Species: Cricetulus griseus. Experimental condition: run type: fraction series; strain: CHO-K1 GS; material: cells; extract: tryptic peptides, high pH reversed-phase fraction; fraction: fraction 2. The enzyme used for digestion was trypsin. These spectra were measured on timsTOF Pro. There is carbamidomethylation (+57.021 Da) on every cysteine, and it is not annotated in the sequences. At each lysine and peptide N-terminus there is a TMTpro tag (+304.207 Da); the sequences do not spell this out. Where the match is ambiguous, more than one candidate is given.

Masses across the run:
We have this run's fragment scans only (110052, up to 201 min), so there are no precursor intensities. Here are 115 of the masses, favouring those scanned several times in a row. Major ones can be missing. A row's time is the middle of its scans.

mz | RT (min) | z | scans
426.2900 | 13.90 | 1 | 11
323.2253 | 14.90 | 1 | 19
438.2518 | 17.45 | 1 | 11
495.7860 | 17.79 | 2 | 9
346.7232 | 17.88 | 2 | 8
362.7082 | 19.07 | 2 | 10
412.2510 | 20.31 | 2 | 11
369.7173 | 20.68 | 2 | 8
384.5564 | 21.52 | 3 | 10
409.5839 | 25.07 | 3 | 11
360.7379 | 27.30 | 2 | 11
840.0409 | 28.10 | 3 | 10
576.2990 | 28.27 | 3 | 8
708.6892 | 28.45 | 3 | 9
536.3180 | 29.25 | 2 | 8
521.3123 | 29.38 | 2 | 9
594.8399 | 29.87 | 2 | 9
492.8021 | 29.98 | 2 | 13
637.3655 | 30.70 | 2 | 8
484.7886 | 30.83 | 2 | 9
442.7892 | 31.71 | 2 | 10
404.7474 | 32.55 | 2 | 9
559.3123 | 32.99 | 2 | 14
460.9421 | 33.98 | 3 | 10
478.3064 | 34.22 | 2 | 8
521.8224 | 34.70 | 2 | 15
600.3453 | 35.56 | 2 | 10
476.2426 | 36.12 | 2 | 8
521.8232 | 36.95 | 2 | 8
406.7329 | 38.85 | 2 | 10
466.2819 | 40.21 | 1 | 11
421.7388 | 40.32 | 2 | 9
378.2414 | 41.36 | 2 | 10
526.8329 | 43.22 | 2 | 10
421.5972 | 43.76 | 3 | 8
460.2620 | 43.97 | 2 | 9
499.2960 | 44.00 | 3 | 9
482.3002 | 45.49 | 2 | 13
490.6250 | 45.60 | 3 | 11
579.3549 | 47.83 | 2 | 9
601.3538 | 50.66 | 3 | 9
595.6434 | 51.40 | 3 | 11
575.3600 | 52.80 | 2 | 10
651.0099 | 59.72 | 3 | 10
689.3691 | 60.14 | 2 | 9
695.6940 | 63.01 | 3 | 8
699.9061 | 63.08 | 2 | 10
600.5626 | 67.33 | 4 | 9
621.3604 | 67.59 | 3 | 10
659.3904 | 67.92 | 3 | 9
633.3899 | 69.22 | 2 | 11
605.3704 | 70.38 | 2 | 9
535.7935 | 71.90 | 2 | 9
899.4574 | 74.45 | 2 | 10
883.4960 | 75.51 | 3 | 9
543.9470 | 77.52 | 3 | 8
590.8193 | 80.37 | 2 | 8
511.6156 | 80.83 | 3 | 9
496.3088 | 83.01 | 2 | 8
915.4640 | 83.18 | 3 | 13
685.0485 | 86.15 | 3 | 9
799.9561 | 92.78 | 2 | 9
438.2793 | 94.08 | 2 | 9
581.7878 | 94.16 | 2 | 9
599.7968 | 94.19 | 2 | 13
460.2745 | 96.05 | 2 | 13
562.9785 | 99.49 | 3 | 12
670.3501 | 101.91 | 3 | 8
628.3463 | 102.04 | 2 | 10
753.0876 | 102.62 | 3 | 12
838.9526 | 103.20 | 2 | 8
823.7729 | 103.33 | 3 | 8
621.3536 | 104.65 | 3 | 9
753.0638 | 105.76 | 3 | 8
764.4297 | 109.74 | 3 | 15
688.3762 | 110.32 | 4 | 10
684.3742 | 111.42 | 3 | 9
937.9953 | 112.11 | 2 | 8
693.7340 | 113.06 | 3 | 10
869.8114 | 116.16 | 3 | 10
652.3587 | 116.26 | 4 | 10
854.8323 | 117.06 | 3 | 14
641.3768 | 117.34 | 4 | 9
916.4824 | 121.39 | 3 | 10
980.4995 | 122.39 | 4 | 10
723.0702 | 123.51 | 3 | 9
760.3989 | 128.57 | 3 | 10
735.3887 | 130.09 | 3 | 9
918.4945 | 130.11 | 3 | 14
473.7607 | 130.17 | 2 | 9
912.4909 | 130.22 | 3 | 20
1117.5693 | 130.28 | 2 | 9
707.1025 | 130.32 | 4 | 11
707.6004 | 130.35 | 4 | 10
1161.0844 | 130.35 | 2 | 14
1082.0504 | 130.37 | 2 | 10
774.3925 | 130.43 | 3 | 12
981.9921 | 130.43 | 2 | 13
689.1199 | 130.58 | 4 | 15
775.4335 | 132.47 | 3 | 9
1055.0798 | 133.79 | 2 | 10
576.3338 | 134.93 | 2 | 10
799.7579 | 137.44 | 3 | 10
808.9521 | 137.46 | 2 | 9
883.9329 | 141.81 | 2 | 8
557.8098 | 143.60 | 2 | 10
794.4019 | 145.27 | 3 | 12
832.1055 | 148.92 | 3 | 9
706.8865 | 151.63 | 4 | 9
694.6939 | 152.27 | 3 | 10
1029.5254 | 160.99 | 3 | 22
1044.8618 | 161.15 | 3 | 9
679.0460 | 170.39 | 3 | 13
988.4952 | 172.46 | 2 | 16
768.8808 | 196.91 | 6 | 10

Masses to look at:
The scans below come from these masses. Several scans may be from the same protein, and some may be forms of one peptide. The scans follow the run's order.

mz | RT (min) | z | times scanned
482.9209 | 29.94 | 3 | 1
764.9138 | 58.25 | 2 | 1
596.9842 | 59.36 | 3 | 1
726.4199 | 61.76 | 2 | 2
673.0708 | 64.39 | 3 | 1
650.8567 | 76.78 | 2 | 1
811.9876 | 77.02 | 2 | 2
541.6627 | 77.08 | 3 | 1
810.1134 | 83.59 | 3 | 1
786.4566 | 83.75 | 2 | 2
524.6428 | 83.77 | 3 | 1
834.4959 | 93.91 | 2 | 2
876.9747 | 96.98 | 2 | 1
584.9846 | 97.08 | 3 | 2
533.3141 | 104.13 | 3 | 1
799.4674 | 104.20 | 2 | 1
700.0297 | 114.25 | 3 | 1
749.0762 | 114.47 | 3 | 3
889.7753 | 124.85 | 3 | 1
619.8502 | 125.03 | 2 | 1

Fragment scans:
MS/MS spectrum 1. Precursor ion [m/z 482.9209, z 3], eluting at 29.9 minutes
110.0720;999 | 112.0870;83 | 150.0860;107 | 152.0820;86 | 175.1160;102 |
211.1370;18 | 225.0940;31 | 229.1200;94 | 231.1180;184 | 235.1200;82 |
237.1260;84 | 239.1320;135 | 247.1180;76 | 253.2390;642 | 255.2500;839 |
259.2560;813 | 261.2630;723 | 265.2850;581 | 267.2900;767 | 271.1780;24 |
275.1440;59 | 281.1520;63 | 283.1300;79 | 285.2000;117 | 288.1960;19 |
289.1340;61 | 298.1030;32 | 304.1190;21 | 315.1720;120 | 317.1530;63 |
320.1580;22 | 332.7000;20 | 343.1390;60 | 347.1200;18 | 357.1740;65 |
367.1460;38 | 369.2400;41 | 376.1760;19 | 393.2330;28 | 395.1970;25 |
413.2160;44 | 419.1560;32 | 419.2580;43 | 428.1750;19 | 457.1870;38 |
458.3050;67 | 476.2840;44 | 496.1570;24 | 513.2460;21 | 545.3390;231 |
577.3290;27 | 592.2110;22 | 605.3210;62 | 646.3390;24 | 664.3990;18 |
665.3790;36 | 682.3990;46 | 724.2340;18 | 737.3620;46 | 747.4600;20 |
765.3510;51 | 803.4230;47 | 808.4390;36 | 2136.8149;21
Peaks accounted for:
y1 +R: 175.1160
y4 +AVI: 458.3050
y5 +S: 545.3390
y6 +H: 682.3990
b1 +N: 419.2580
b2 +G: 476.2840
b3 +E: 605.3210
b4 +C: 765.3510
y2-17: 271.1780
y6-17: 665.3790
y6-18(2+): 332.7000
a3: 577.3290
imm H: 110.0720
imm R-17: 112.0870
Assignment: NGECHSAVIR - 99%
Protein: Putative small subunit processome component 20 like protein (H671_1g1908, A0A061IKS1)

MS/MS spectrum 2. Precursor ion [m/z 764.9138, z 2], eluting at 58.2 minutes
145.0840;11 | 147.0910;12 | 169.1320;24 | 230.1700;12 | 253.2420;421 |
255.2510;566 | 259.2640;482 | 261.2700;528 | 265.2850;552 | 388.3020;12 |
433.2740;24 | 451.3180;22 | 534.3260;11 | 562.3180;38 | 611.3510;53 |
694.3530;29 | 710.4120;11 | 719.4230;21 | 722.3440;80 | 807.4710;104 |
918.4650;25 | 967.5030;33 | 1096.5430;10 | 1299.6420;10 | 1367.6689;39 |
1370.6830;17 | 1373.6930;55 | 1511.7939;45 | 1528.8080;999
Peaks accounted for:
y1 +K: 451.3180
y2 +C: 611.3510
y3 +V: 710.4120
y4 +P: 807.4710
y5 +C: 967.5030
y6 +E: 1096.5430
b1 +Q: 433.2740
b2 +E: 562.3180
b3 +C: 722.3440
b5 +PV: 918.4650
a2: 534.3260
a3: 694.3530
precursor: 1528.8080
Assignment: QECPVCK - 90%
Protein: E3 ubiquitin-protein ligase RNF (Rnf5, G3HZC5)

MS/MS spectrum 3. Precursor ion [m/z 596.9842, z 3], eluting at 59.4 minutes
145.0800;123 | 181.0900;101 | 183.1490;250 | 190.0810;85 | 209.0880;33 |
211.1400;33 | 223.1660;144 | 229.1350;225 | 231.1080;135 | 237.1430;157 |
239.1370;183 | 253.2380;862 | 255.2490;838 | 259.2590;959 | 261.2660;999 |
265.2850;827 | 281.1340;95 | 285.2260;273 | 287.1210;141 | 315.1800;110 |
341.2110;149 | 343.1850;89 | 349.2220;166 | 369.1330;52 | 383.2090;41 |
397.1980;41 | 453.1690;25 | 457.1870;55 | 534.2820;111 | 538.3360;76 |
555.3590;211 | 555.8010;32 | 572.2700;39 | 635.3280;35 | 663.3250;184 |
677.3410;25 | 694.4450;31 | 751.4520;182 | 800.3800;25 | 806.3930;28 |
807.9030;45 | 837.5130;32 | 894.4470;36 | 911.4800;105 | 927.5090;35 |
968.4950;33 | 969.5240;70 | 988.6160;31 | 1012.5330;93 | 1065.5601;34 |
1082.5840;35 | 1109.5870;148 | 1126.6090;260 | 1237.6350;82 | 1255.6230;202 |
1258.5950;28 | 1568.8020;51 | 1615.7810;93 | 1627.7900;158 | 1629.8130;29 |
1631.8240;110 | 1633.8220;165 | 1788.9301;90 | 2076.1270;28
Peaks accounted for:
y5: 555.3590
y10: 1126.6090
b2 +ND: 534.2820
b3 +E: 663.3250
y5-17: 538.3360
y7-17: 751.4520
y8-17: 911.4800
y9-17: 1012.5330
y10-17: 1109.5870
y11-18: 1237.6350
a3: 635.3280
precursor: 1788.9301
Assignment: NDEPTCGRPLGIR - 90%
Protein: Adipocyte plasma membrane-associated protein (Apmap, G3H6Z8)

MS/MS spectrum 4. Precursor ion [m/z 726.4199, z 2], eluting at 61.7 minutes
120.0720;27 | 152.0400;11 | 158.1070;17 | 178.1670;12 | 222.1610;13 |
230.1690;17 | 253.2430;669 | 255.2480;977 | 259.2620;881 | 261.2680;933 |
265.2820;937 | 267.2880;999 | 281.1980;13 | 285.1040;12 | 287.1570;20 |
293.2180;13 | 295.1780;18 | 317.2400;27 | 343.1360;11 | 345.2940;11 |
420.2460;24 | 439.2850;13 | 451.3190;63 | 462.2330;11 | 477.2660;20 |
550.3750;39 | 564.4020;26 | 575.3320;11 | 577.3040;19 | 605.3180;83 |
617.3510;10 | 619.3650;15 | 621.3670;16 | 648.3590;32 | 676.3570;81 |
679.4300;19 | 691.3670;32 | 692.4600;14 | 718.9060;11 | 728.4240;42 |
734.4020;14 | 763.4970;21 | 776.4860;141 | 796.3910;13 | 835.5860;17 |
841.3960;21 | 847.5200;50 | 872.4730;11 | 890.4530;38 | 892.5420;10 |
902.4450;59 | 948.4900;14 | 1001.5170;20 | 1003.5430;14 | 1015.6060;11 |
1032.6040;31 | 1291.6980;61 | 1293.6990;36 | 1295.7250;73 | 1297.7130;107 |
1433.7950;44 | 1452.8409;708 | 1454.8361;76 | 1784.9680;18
Peaks accounted for:
y1 +K: 451.3190
y3 +EV: 679.4300
y4 +P: 776.4860
y5 +A: 847.5200
y7 +GQ: 1032.6040
b1 +D: 420.2460
b2 +G: 477.2660
b3 +Q: 605.3180
b4 +A: 676.3570
b6 +PE: 902.4450
b7 +V: 1001.5170
a4: 648.3590
Assignment: DGQAPEVK - 85%
Protein: Adipocyte plasma membrane-associated protein (Apmap, G3H6Z8)

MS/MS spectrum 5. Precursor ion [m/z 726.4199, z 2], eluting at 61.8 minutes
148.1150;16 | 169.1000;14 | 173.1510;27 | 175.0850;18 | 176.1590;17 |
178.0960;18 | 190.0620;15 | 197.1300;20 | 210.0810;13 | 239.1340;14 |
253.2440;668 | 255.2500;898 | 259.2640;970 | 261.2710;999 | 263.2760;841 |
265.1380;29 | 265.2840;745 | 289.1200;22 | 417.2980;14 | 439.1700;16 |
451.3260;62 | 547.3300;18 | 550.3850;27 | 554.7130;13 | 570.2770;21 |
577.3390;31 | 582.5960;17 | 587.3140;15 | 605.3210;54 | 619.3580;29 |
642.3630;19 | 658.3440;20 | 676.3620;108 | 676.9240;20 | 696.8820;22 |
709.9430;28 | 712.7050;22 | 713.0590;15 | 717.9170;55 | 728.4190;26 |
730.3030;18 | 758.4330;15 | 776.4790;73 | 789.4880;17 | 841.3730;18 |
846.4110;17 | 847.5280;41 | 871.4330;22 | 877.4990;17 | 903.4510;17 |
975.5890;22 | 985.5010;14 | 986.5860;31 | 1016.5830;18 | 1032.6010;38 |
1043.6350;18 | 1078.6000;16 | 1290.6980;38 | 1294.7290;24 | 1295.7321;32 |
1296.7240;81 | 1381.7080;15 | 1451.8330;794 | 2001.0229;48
The same precursor as scan 4 and at about the same time. Shared peaks include that scan's b3, b4, y1, y4, y5 and y7.
Peaks accounted for:
y1 +K: 451.3260
y2 +V: 550.3850
y4 +PE: 776.4790
y5 +A: 847.5280
y6 +Q: 975.5890
y7 +G: 1032.6010
b3 +DGQ: 605.3210
b4 +A: 676.3620
b3-18: 587.3140
b4-18: 658.3440
precursor-17(2+): 717.9170
precursor: 1451.8330
Assignment: DGQAPEVK - 85%
Protein: Adipocyte plasma membrane-associated protein (Apmap, G3H6Z8)

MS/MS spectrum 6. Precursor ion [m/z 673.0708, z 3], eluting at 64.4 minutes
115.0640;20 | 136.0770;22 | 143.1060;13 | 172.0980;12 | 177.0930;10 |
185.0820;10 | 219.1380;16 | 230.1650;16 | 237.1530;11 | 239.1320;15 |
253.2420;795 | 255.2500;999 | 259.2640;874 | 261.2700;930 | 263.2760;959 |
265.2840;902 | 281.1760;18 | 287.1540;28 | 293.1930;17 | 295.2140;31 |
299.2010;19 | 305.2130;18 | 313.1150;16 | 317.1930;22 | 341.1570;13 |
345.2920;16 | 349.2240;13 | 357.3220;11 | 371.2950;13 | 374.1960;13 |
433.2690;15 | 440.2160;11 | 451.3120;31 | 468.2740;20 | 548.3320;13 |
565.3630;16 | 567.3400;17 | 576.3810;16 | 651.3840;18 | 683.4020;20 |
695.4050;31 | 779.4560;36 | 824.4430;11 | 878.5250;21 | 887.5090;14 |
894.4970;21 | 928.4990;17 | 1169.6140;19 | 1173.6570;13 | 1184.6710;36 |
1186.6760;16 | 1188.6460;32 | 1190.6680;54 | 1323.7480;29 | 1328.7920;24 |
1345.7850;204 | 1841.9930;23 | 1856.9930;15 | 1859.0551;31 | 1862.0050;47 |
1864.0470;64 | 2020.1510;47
Peaks accounted for: none
Assignment: unidentified

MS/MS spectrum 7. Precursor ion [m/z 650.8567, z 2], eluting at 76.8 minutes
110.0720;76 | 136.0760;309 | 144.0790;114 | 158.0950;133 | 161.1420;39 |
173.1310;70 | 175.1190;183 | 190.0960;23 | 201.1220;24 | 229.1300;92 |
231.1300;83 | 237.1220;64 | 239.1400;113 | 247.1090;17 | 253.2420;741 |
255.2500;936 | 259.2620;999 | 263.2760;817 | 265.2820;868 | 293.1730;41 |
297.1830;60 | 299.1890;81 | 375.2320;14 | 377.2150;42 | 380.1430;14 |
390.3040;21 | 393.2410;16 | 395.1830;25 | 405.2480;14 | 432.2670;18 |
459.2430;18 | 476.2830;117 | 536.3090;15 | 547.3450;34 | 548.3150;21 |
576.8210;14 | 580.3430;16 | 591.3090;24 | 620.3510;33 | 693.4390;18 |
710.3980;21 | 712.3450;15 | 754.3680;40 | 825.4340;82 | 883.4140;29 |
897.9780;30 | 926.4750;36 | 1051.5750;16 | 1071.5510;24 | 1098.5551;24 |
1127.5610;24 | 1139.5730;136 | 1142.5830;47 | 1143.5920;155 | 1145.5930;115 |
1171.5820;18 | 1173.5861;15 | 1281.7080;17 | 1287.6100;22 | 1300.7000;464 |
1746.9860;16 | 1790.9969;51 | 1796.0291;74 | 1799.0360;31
Peaks accounted for:
y1 +R: 175.1190
y3 +VT: 375.2320
y4 +T: 476.2830
y5 +D: 591.3090
y6 +Y: 754.3680
y7 +E: 883.4140
b2 +LE: 547.3450
b3 +Y: 710.3980
b4 +D: 825.4340
b5 +T: 926.4750
y1-17: 158.0950
a1: 390.3040
precursor: 1300.7000
imm Y: 136.0760
Assignment: LEYDTVTR - 85%
Protein: Adipocyte plasma membrane-associated protein (Apmap, G3H6Z8)

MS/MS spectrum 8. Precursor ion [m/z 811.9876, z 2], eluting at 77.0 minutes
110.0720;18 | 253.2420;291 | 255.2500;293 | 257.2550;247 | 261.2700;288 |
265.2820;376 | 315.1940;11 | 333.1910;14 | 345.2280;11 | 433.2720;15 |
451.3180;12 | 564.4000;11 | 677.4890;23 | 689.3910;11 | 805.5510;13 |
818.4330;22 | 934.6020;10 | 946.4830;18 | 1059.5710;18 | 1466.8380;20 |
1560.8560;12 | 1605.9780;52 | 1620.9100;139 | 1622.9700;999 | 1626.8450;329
Peaks accounted for:
y1 +K: 451.3180
y2 +L: 564.4000
y3 +L: 677.4890
y4 +Q: 805.5510
y5 +E: 934.6020
b1 +Q: 433.2720
b3 +QQ: 689.3910
b4 +E: 818.4330
b5 +Q: 946.4830
b6 +L: 1059.5710
precursor: 1622.9700
Assignment: QQQEQLLK - 90%
Protein: Protein PRRC2A isoform X2 (Prrc2a, A0A9J7F0M1)

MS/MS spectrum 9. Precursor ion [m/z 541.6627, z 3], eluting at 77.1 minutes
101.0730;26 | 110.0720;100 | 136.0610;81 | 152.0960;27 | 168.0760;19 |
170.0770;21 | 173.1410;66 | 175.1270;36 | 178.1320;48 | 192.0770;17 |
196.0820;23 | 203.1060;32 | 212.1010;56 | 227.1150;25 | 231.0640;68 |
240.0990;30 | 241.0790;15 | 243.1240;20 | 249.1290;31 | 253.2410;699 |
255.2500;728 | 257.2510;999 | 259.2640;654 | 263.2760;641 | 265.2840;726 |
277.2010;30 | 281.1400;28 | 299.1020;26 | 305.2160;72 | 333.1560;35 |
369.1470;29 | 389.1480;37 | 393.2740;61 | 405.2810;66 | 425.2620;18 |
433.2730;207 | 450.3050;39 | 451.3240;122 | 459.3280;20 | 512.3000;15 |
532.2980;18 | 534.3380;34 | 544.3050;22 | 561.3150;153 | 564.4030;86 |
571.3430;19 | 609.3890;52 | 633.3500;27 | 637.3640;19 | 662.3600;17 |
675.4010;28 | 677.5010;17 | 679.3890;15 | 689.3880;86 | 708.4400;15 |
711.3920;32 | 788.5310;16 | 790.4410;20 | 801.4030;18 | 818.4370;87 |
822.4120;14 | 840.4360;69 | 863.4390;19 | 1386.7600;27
The same neutral mass as scan 8, in a different charge state and at about the same time. The peaks in common include that scan's b1, b3, b4, y1, y2 and y3.
Peaks accounted for:
y1 +K: 451.3240
y2 +L: 564.4030
y3 +L: 677.5010
b1 +Q: 433.2730
b3 +QQ: 689.3880
b4 +E: 818.4370
y4-17: 788.5310
b2-17: 544.3050
b4-17: 801.4030
a1: 405.2810
a4: 790.4410
cleaved tag: 305.2160
Assignment: QQQEQLLK - 90%
Protein: Protein PRRC2A isoform X2 (Prrc2a, A0A9J7F0M1)

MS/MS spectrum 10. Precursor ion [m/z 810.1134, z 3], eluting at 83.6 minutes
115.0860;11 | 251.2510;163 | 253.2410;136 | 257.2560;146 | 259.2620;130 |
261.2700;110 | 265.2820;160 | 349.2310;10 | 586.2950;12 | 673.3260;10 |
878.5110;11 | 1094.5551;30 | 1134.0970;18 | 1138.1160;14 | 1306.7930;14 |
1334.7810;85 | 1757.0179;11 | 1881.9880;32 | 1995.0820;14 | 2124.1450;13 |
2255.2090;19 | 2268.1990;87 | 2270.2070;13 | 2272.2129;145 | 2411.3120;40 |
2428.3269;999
Peaks accounted for:
y6: 586.2950
y7 +S: 673.3260
y11: 1094.5551
y15: 1881.9880
y16 +L: 1995.0820
b6: 1334.7810
b10(2+): 878.5110
a6: 1306.7930
precursor: 2428.3269
Assignment: ELPKEEPPQVSGPEAGR - 90%
Protein: Protein PRRC2A isoform X2 (Prrc2a, A0A9J7F0M1)

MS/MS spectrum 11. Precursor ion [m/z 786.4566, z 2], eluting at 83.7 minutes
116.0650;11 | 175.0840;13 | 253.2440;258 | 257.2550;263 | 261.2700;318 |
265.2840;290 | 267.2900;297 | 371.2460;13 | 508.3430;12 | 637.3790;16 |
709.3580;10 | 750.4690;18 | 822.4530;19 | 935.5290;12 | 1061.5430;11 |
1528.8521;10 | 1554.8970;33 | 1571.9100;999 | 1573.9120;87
Peaks accounted for:
y2 +GK: 508.3430
y3 +E: 637.3790
y4 +I: 750.4690
b4: 709.3580
b5 +L: 822.4530
b6 +I: 935.5290
precursor: 1571.9100
Assignment: SSETLIEGK - 85%
Protein: Adipocyte plasma membrane-associated protein (Apmap, G3H6Z8)

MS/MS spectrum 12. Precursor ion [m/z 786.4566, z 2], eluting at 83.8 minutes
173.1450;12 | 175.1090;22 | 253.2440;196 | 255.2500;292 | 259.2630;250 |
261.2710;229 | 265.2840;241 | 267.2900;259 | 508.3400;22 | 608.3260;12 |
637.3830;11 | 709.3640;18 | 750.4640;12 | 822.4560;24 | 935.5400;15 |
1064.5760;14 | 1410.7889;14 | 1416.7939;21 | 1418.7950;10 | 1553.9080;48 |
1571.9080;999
The same precursor as scan 11 and at about the same time. Shared peaks include scan 11's b4, b5, b6, y2, y3 and y4.
Peaks accounted for:
y2 +GK: 508.3400
y3 +E: 637.3830
y4 +I: 750.4640
b3 +SSE: 608.3260
b4 +T: 709.3640
b5 +L: 822.4560
b6 +I: 935.5400
b7 +E: 1064.5760
precursor: 1571.9080
Assignment: SSETLIEGK - 90%
Protein: Adipocyte plasma membrane-associated protein (Apmap, G3H6Z8)

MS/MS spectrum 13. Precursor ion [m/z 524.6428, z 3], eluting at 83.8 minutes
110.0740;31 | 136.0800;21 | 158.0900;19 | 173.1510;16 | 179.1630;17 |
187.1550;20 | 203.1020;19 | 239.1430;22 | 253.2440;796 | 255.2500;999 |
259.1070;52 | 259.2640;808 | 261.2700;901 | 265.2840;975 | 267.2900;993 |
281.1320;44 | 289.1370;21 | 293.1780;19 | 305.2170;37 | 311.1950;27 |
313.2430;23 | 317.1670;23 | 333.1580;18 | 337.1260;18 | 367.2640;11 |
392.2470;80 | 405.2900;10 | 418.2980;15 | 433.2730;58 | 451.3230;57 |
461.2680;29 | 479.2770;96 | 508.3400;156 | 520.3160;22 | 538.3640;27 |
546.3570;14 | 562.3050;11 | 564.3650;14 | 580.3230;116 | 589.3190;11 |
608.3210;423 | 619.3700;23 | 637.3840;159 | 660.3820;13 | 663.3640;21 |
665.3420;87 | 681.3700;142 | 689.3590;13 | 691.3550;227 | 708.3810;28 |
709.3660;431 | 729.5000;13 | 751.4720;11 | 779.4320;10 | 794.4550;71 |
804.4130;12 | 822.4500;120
The same neutral mass as scan 11, in a different charge state and at about the same time. The peaks in common include that scan's b4, b5, y2 and y3.
Peaks accounted for:
y1 +K: 451.3230
y2 +G: 508.3400
y3 +E: 637.3840
b1 +S: 392.2470
b2 +S: 479.2770
b3 +E: 608.3210
b4 +T: 709.3660
b5 +L: 822.4500
y3-18: 619.3700
b2-18: 461.2680
b4-18: 691.3550
a3: 580.3230
a4: 681.3700
a5: 794.4550
Assignment: SSETLIEGK - 99%
Protein: Adipocyte plasma membrane-associated protein (Apmap, G3H6Z8)

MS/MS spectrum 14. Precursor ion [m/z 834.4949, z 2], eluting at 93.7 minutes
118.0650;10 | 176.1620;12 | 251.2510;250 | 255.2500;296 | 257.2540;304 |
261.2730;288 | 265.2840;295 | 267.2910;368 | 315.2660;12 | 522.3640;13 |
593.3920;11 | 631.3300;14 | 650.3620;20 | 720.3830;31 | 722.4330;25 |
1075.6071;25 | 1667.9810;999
Peaks accounted for:
y2 +AK: 522.3640
y3 +A: 593.3920
y4 +E: 722.4330
b5: 720.3830
b8 +LIE: 1075.6071
b4-18: 631.3300
precursor: 1667.9810
Assignment: AESGALIEAAK - 90%
Protein: CCR4-NOT transcription complex subunit 10 (I79_004463, G3H2P5)

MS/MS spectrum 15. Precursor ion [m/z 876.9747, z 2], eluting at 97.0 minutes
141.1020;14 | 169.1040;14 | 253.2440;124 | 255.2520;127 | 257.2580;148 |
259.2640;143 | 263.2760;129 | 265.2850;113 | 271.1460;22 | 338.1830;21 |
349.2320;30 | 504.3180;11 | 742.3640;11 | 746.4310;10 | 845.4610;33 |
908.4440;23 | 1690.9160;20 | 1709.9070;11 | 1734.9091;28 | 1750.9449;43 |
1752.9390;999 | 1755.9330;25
Peaks accounted for:
y2 +YR: 338.1830
y8: 908.4440
b2 +QA: 504.3180
b4 +EL: 746.4310
precursor: 1752.9390
Assignment: QAELVPATVSDYR - 90%
Protein: Putative small subunit processome component 20 like protein (H671_1g1908, A0A061IKS1)

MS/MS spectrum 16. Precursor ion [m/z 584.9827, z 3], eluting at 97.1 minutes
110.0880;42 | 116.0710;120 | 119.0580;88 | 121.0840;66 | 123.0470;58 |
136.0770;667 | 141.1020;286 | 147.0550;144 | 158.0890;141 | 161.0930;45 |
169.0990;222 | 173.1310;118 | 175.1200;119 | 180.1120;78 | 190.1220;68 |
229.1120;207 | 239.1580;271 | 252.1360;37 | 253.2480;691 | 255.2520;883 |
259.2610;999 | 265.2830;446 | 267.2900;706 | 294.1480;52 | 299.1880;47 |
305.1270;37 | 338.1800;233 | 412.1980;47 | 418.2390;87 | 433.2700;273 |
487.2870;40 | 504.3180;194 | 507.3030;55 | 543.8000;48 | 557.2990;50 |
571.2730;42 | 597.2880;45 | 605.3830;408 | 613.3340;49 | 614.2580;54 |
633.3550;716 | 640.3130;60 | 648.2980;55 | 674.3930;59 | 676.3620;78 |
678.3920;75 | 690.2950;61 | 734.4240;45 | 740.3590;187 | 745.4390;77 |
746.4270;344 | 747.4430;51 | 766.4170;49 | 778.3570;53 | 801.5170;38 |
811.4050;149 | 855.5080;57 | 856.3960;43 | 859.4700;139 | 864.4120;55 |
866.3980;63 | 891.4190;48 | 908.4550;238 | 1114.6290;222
The same neutral mass as scan 15, at another charge and at about the same time. Shared peaks include that scan's b2, b4, y2 and y8.
Peaks accounted for:
y1 +R: 175.1200
y2 +Y: 338.1800
y6: 740.3590
y7 +A: 811.4050
y8 +P: 908.4550
b1 +Q: 433.2700
b2 +A: 504.3180
b3 +E: 633.3550
b4 +L: 746.4270
b8: 1114.6290
y8-17: 891.4190
b2-17: 487.2870
internal PATVSD: 571.2730
imm Y: 136.0770
Assignment: QAELVPATVSDYR - 99%
Protein: Putative small subunit processome component 20 like protein (H671_1g1908, A0A061IKS1)

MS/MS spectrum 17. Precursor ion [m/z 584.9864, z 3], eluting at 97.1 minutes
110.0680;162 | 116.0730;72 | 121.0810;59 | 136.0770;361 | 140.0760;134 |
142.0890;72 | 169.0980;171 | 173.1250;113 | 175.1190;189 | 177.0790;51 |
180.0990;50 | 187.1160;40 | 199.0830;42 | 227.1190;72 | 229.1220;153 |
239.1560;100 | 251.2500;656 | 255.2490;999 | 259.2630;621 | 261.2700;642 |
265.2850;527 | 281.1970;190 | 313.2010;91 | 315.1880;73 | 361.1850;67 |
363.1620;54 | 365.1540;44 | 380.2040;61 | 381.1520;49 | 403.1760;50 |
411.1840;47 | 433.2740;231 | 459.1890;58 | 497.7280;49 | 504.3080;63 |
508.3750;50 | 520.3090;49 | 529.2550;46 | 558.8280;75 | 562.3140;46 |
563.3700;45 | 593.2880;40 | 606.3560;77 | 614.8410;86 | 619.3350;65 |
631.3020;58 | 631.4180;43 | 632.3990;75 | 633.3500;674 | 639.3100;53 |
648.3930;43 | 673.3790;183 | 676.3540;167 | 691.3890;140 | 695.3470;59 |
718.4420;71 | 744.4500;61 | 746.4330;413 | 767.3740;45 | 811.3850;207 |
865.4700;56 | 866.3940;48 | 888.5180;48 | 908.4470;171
The same neutral mass as scan 15, at another charge and at about the same time. Shared peaks include that scan's b2, b4 and y8.
Peaks accounted for:
y1 +R: 175.1190
y5: 639.3100
y7 +AT: 811.3850
y8 +P: 908.4470
b1 +Q: 433.2740
b2 +A: 504.3080
b3 +E: 633.3500
b4 +L: 746.4330
a4: 718.4420
imm Y: 136.0770
Assignment: QAELVPATVSDYR - 99%
Protein: Putative small subunit processome component 20 like protein (H671_1g1908, A0A061IKS1)

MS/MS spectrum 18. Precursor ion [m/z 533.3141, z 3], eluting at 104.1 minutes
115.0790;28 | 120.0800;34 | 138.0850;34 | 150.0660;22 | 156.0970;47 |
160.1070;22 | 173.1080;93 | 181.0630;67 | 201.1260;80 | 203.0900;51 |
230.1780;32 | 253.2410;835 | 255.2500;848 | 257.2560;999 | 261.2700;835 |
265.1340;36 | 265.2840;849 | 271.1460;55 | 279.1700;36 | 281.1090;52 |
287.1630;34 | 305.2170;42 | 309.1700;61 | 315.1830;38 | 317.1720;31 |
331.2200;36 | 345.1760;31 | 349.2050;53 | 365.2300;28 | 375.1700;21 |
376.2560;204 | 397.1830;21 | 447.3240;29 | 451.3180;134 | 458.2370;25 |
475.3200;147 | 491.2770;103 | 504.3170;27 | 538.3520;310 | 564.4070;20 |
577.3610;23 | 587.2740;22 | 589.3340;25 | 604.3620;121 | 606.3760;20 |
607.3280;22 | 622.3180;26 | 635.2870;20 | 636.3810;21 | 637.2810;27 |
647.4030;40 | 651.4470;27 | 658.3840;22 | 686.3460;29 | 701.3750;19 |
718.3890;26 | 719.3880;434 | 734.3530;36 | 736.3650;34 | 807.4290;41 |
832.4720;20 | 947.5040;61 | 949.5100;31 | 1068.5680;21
Peaks accounted for:
y1 +K: 451.3180
y2 +S: 538.3520
b1 +A: 376.2560
b2 +V: 475.3200
b3 +E: 604.3620
b4 +D: 719.3880
b5 +L: 832.4720
b6 +D: 947.5040
b4-18: 701.3750
a2: 447.3240
cleaved tag: 305.2170
Assignment: AVEDLDLSK - 99%
Protein: Putative small subunit processome component 20 like protein (H671_1g1908, A0A061IKS1)

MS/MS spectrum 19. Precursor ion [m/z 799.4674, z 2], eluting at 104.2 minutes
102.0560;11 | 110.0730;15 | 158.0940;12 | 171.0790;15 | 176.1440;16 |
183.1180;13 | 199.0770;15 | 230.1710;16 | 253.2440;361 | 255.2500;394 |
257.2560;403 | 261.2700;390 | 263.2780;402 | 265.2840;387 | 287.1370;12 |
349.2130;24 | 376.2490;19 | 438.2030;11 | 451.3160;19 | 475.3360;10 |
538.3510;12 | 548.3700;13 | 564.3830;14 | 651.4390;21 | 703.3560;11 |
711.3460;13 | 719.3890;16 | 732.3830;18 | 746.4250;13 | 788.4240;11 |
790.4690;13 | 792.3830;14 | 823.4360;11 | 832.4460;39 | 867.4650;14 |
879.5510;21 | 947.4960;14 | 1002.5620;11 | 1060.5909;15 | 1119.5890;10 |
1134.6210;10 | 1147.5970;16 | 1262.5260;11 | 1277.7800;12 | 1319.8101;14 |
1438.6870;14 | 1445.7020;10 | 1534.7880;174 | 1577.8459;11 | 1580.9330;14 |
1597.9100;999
Same neutral mass as scan 18, at another charge and at about the same time. Shared peaks include that scan's b1, b4, b6, y1 and y2.
Peaks accounted for:
y1 +K: 451.3160
y2 +S: 538.3510
y3 +L: 651.4390
y5 +LD: 879.5510
b1 +A: 376.2490
b4 +VED: 719.3890
b6 +LD: 947.4960
b7 +L: 1060.5909
b8 +S: 1147.5970
precursor-18(2+): 790.4690
imm E: 102.0560
Assignment: AVEDLDLSK - 90%
Protein: Putative small subunit processome component 20 like protein (H671_1g1908, A0A061IKS1)

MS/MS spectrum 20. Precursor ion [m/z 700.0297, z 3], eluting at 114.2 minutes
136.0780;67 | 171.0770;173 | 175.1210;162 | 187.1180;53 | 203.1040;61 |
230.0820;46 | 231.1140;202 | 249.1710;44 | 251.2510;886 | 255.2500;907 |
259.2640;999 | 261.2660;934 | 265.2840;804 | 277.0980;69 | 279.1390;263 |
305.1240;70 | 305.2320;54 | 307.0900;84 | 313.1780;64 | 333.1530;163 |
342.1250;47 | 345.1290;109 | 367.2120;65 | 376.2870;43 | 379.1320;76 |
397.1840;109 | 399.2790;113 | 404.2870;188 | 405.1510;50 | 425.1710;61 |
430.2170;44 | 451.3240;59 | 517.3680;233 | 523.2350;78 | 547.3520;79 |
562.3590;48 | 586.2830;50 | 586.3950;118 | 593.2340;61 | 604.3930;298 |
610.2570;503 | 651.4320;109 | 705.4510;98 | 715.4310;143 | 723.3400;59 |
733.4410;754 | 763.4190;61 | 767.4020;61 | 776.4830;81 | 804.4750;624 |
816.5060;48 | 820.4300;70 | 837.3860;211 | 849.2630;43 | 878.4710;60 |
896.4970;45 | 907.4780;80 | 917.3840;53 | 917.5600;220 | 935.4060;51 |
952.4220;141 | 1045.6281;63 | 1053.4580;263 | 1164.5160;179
Peaks accounted for:
y1 +R: 175.1210
y4 +TSC: 523.2350
y5 +S: 610.2570
y6 +L: 723.3400
y7 +N: 837.3860
y8 +D: 952.4220
y9 +T: 1053.4580
b1 +V: 404.2870
b2 +L: 517.3680
b3 +S: 604.3930
b4 +E: 733.4410
b5 +A: 804.4750
b6 +L: 917.5600
b7 +Q: 1045.6281
y3-17: 405.1510
y5-17: 593.2340
y8-17: 935.4060
y10-17: 1164.5160
b3-18: 586.3950
b4-18: 715.4310
a1: 376.2870
a5: 776.4830
Assignment: VLSEALQTDNLSTSCR - 99%
Protein: Putative small subunit processome component 20 like protein (H671_1g1908, A0A061IKS1)

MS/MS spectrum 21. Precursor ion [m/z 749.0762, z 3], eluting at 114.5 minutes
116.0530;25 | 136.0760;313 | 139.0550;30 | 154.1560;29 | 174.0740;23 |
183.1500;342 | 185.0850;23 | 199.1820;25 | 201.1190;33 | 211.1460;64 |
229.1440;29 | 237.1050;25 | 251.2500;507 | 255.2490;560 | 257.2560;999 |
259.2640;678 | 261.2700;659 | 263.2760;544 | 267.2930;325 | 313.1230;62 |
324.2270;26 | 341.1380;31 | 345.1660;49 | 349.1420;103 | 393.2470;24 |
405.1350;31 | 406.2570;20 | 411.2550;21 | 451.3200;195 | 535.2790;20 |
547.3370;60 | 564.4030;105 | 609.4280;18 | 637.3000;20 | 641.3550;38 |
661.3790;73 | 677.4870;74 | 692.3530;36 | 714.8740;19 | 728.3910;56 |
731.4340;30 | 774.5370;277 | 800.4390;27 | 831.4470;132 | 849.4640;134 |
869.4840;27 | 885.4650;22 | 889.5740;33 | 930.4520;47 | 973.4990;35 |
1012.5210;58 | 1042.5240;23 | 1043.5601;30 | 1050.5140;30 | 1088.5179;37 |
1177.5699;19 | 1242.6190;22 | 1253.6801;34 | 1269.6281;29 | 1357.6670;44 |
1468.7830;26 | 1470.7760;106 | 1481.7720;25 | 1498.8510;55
Peaks accounted for:
y1 +K: 451.3200
y2 +L: 564.4030
y3 +L: 677.4870
y4 +P: 774.5370
y5 +D: 889.5740
b2 +EL: 547.3370
b3 +N: 661.3790
b5 +ST: 849.4640
b6 +Y: 1012.5210
b5-18: 831.4470
a1: 406.2570
imm Y: 136.0760
Assignment: ELNSTYSEQDPLLK - 99%
Protein: Putative small subunit processome component 20 like protein (H671_1g1908, A0A061IKS1)

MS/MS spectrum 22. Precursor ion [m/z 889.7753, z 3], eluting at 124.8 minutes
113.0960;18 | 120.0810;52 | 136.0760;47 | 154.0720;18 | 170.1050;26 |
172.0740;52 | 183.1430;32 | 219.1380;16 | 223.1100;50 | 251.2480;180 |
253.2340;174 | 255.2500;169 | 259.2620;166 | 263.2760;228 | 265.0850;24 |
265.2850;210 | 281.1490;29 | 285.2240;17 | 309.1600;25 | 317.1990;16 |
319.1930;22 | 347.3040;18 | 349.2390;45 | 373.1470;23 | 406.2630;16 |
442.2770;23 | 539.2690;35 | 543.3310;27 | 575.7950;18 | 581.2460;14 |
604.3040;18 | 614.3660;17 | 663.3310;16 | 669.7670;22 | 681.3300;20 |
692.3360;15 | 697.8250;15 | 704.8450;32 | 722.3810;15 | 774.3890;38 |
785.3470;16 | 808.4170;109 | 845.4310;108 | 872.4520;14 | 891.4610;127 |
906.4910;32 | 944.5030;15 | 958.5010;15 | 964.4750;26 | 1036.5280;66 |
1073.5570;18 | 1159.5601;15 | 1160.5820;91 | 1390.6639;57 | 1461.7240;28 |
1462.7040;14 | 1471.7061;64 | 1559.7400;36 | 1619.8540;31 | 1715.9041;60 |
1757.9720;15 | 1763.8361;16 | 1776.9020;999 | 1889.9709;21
Peaks accounted for:
y4: 442.2770
y5 +T: 543.3310
y6 +A: 614.3660
y7 +C: 774.3890
y8 +A: 845.4310
y9 +V: 944.5030
y10 +E: 1073.5570
y11 +S: 1160.5820
b5: 808.4170
b7 +VE: 1036.5280
b11-18: 1390.6639
Assignment: MSLGDVENGNSVSEVACATGPLR - 90%
Protein: Phosphate transporter (Slc20a1, Q9WTV2)

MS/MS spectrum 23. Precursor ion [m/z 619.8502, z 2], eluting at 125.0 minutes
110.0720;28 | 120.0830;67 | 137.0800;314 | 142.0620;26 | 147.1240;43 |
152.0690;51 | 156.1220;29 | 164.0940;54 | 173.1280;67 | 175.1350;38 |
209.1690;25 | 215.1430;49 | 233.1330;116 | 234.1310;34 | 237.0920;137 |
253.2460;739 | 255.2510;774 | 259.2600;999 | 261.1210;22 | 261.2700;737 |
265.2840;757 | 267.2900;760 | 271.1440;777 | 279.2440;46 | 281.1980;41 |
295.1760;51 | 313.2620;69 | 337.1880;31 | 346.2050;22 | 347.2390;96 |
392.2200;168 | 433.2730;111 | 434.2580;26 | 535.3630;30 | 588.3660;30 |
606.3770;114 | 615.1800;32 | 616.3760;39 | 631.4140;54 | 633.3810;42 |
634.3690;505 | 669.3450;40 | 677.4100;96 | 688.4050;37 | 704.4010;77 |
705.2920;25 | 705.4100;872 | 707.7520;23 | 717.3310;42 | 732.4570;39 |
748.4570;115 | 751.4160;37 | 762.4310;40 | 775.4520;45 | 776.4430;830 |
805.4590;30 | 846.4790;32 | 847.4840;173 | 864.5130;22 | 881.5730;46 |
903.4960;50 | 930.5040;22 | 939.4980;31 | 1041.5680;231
Peaks accounted for:
y3 +PYL: 392.2200
y8: 805.4590
b1 +E: 434.2580
b3 +SL: 634.3690
b4 +A: 705.4100
b5 +A: 776.4430
b6 +A: 847.4840
a3: 606.3770
a5: 748.4570
Assignment: ESLAAAPYL - 30%
Protein: N-alpha-acetyltransferase 38, NatC auxiliary subunit (LOC103159087, A0A3L7GMQ5), if the peptide is right

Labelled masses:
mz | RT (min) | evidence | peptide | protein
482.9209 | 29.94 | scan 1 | NGECHSAVIR | Putative small subunit processome component 20 like protein (A0A061IKS1)
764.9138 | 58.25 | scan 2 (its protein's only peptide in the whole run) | QECPVCK | Rnf5 (rests on one peptide)
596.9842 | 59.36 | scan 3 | NDEPTCGRPLGIR | Apmap
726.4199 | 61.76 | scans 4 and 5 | DGQAPEVK | Apmap
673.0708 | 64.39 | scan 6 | not assigned | -
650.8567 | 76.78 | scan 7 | LEYDTVTR | Apmap
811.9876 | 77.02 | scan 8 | QQQEQLLK | Prrc2a
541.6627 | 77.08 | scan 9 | QQQEQLLK | Prrc2a
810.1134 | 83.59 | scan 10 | ELPKEEPPQVSGPEAGR | Prrc2a
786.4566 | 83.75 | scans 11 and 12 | SSETLIEGK | Apmap
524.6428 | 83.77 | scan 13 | SSETLIEGK | Apmap
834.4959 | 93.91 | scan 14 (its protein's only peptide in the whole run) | AESGALIEAAK | CCR4-NOT transcription complex subunit 10 (G3H2P5) (rests on one peptide)
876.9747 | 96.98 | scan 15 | QAELVPATVSDYR | Putative small subunit processome component 20 like protein (A0A061IKS1)
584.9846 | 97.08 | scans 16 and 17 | QAELVPATVSDYR | Putative small subunit processome component 20 like protein (A0A061IKS1)
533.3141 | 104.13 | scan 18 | AVEDLDLSK | Putative small subunit processome component 20 like protein (A0A061IKS1)
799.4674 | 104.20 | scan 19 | AVEDLDLSK | Putative small subunit processome component 20 like protein (A0A061IKS1)
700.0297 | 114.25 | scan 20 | VLSEALQTDNLSTSCR | Putative small subunit processome component 20 like protein (A0A061IKS1)
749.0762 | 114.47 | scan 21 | ELNSTYSEQDPLLK | Putative small subunit processome component 20 like protein (A0A061IKS1)
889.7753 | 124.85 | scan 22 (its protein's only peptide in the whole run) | MSLGDVENGNSVSEVACATGPLR | Slc20a1 (rests on one peptide)
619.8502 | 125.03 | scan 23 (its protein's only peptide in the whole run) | ESLAAAPYL (only a guess) | N-alpha-acetyltransferase 38, NatC auxiliary subunit (A0A3L7GMQ5), if the peptide is right (rests on one peptide)

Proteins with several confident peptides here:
- Scans 1, 15, 16, 17, 18, 19, 20 and 21: 5 peptides of Putative small subunit processome component 20 like protein (H671_1g1908, A0A061IKS1). These scans cover residues 347-362, 681-693, 1077-1095 and 2685-2698 of its 2793 residues.
- Scans 3, 4, 5, 7, 11, 12 and 13: 4 peptides of Adipocyte plasma membrane-associated protein (Apmap, G3H6Z8). These scans cover residues 21-28, 143-155, 186-194 and 239-246 of its 415 residues.
- Scans 8, 9 and 10: 2 peptides of Protein PRRC2A isoform X2 (Prrc2a, A0A9J7F0M1). These scans cover residues 647-654 and 888-904 of its 2174 residues.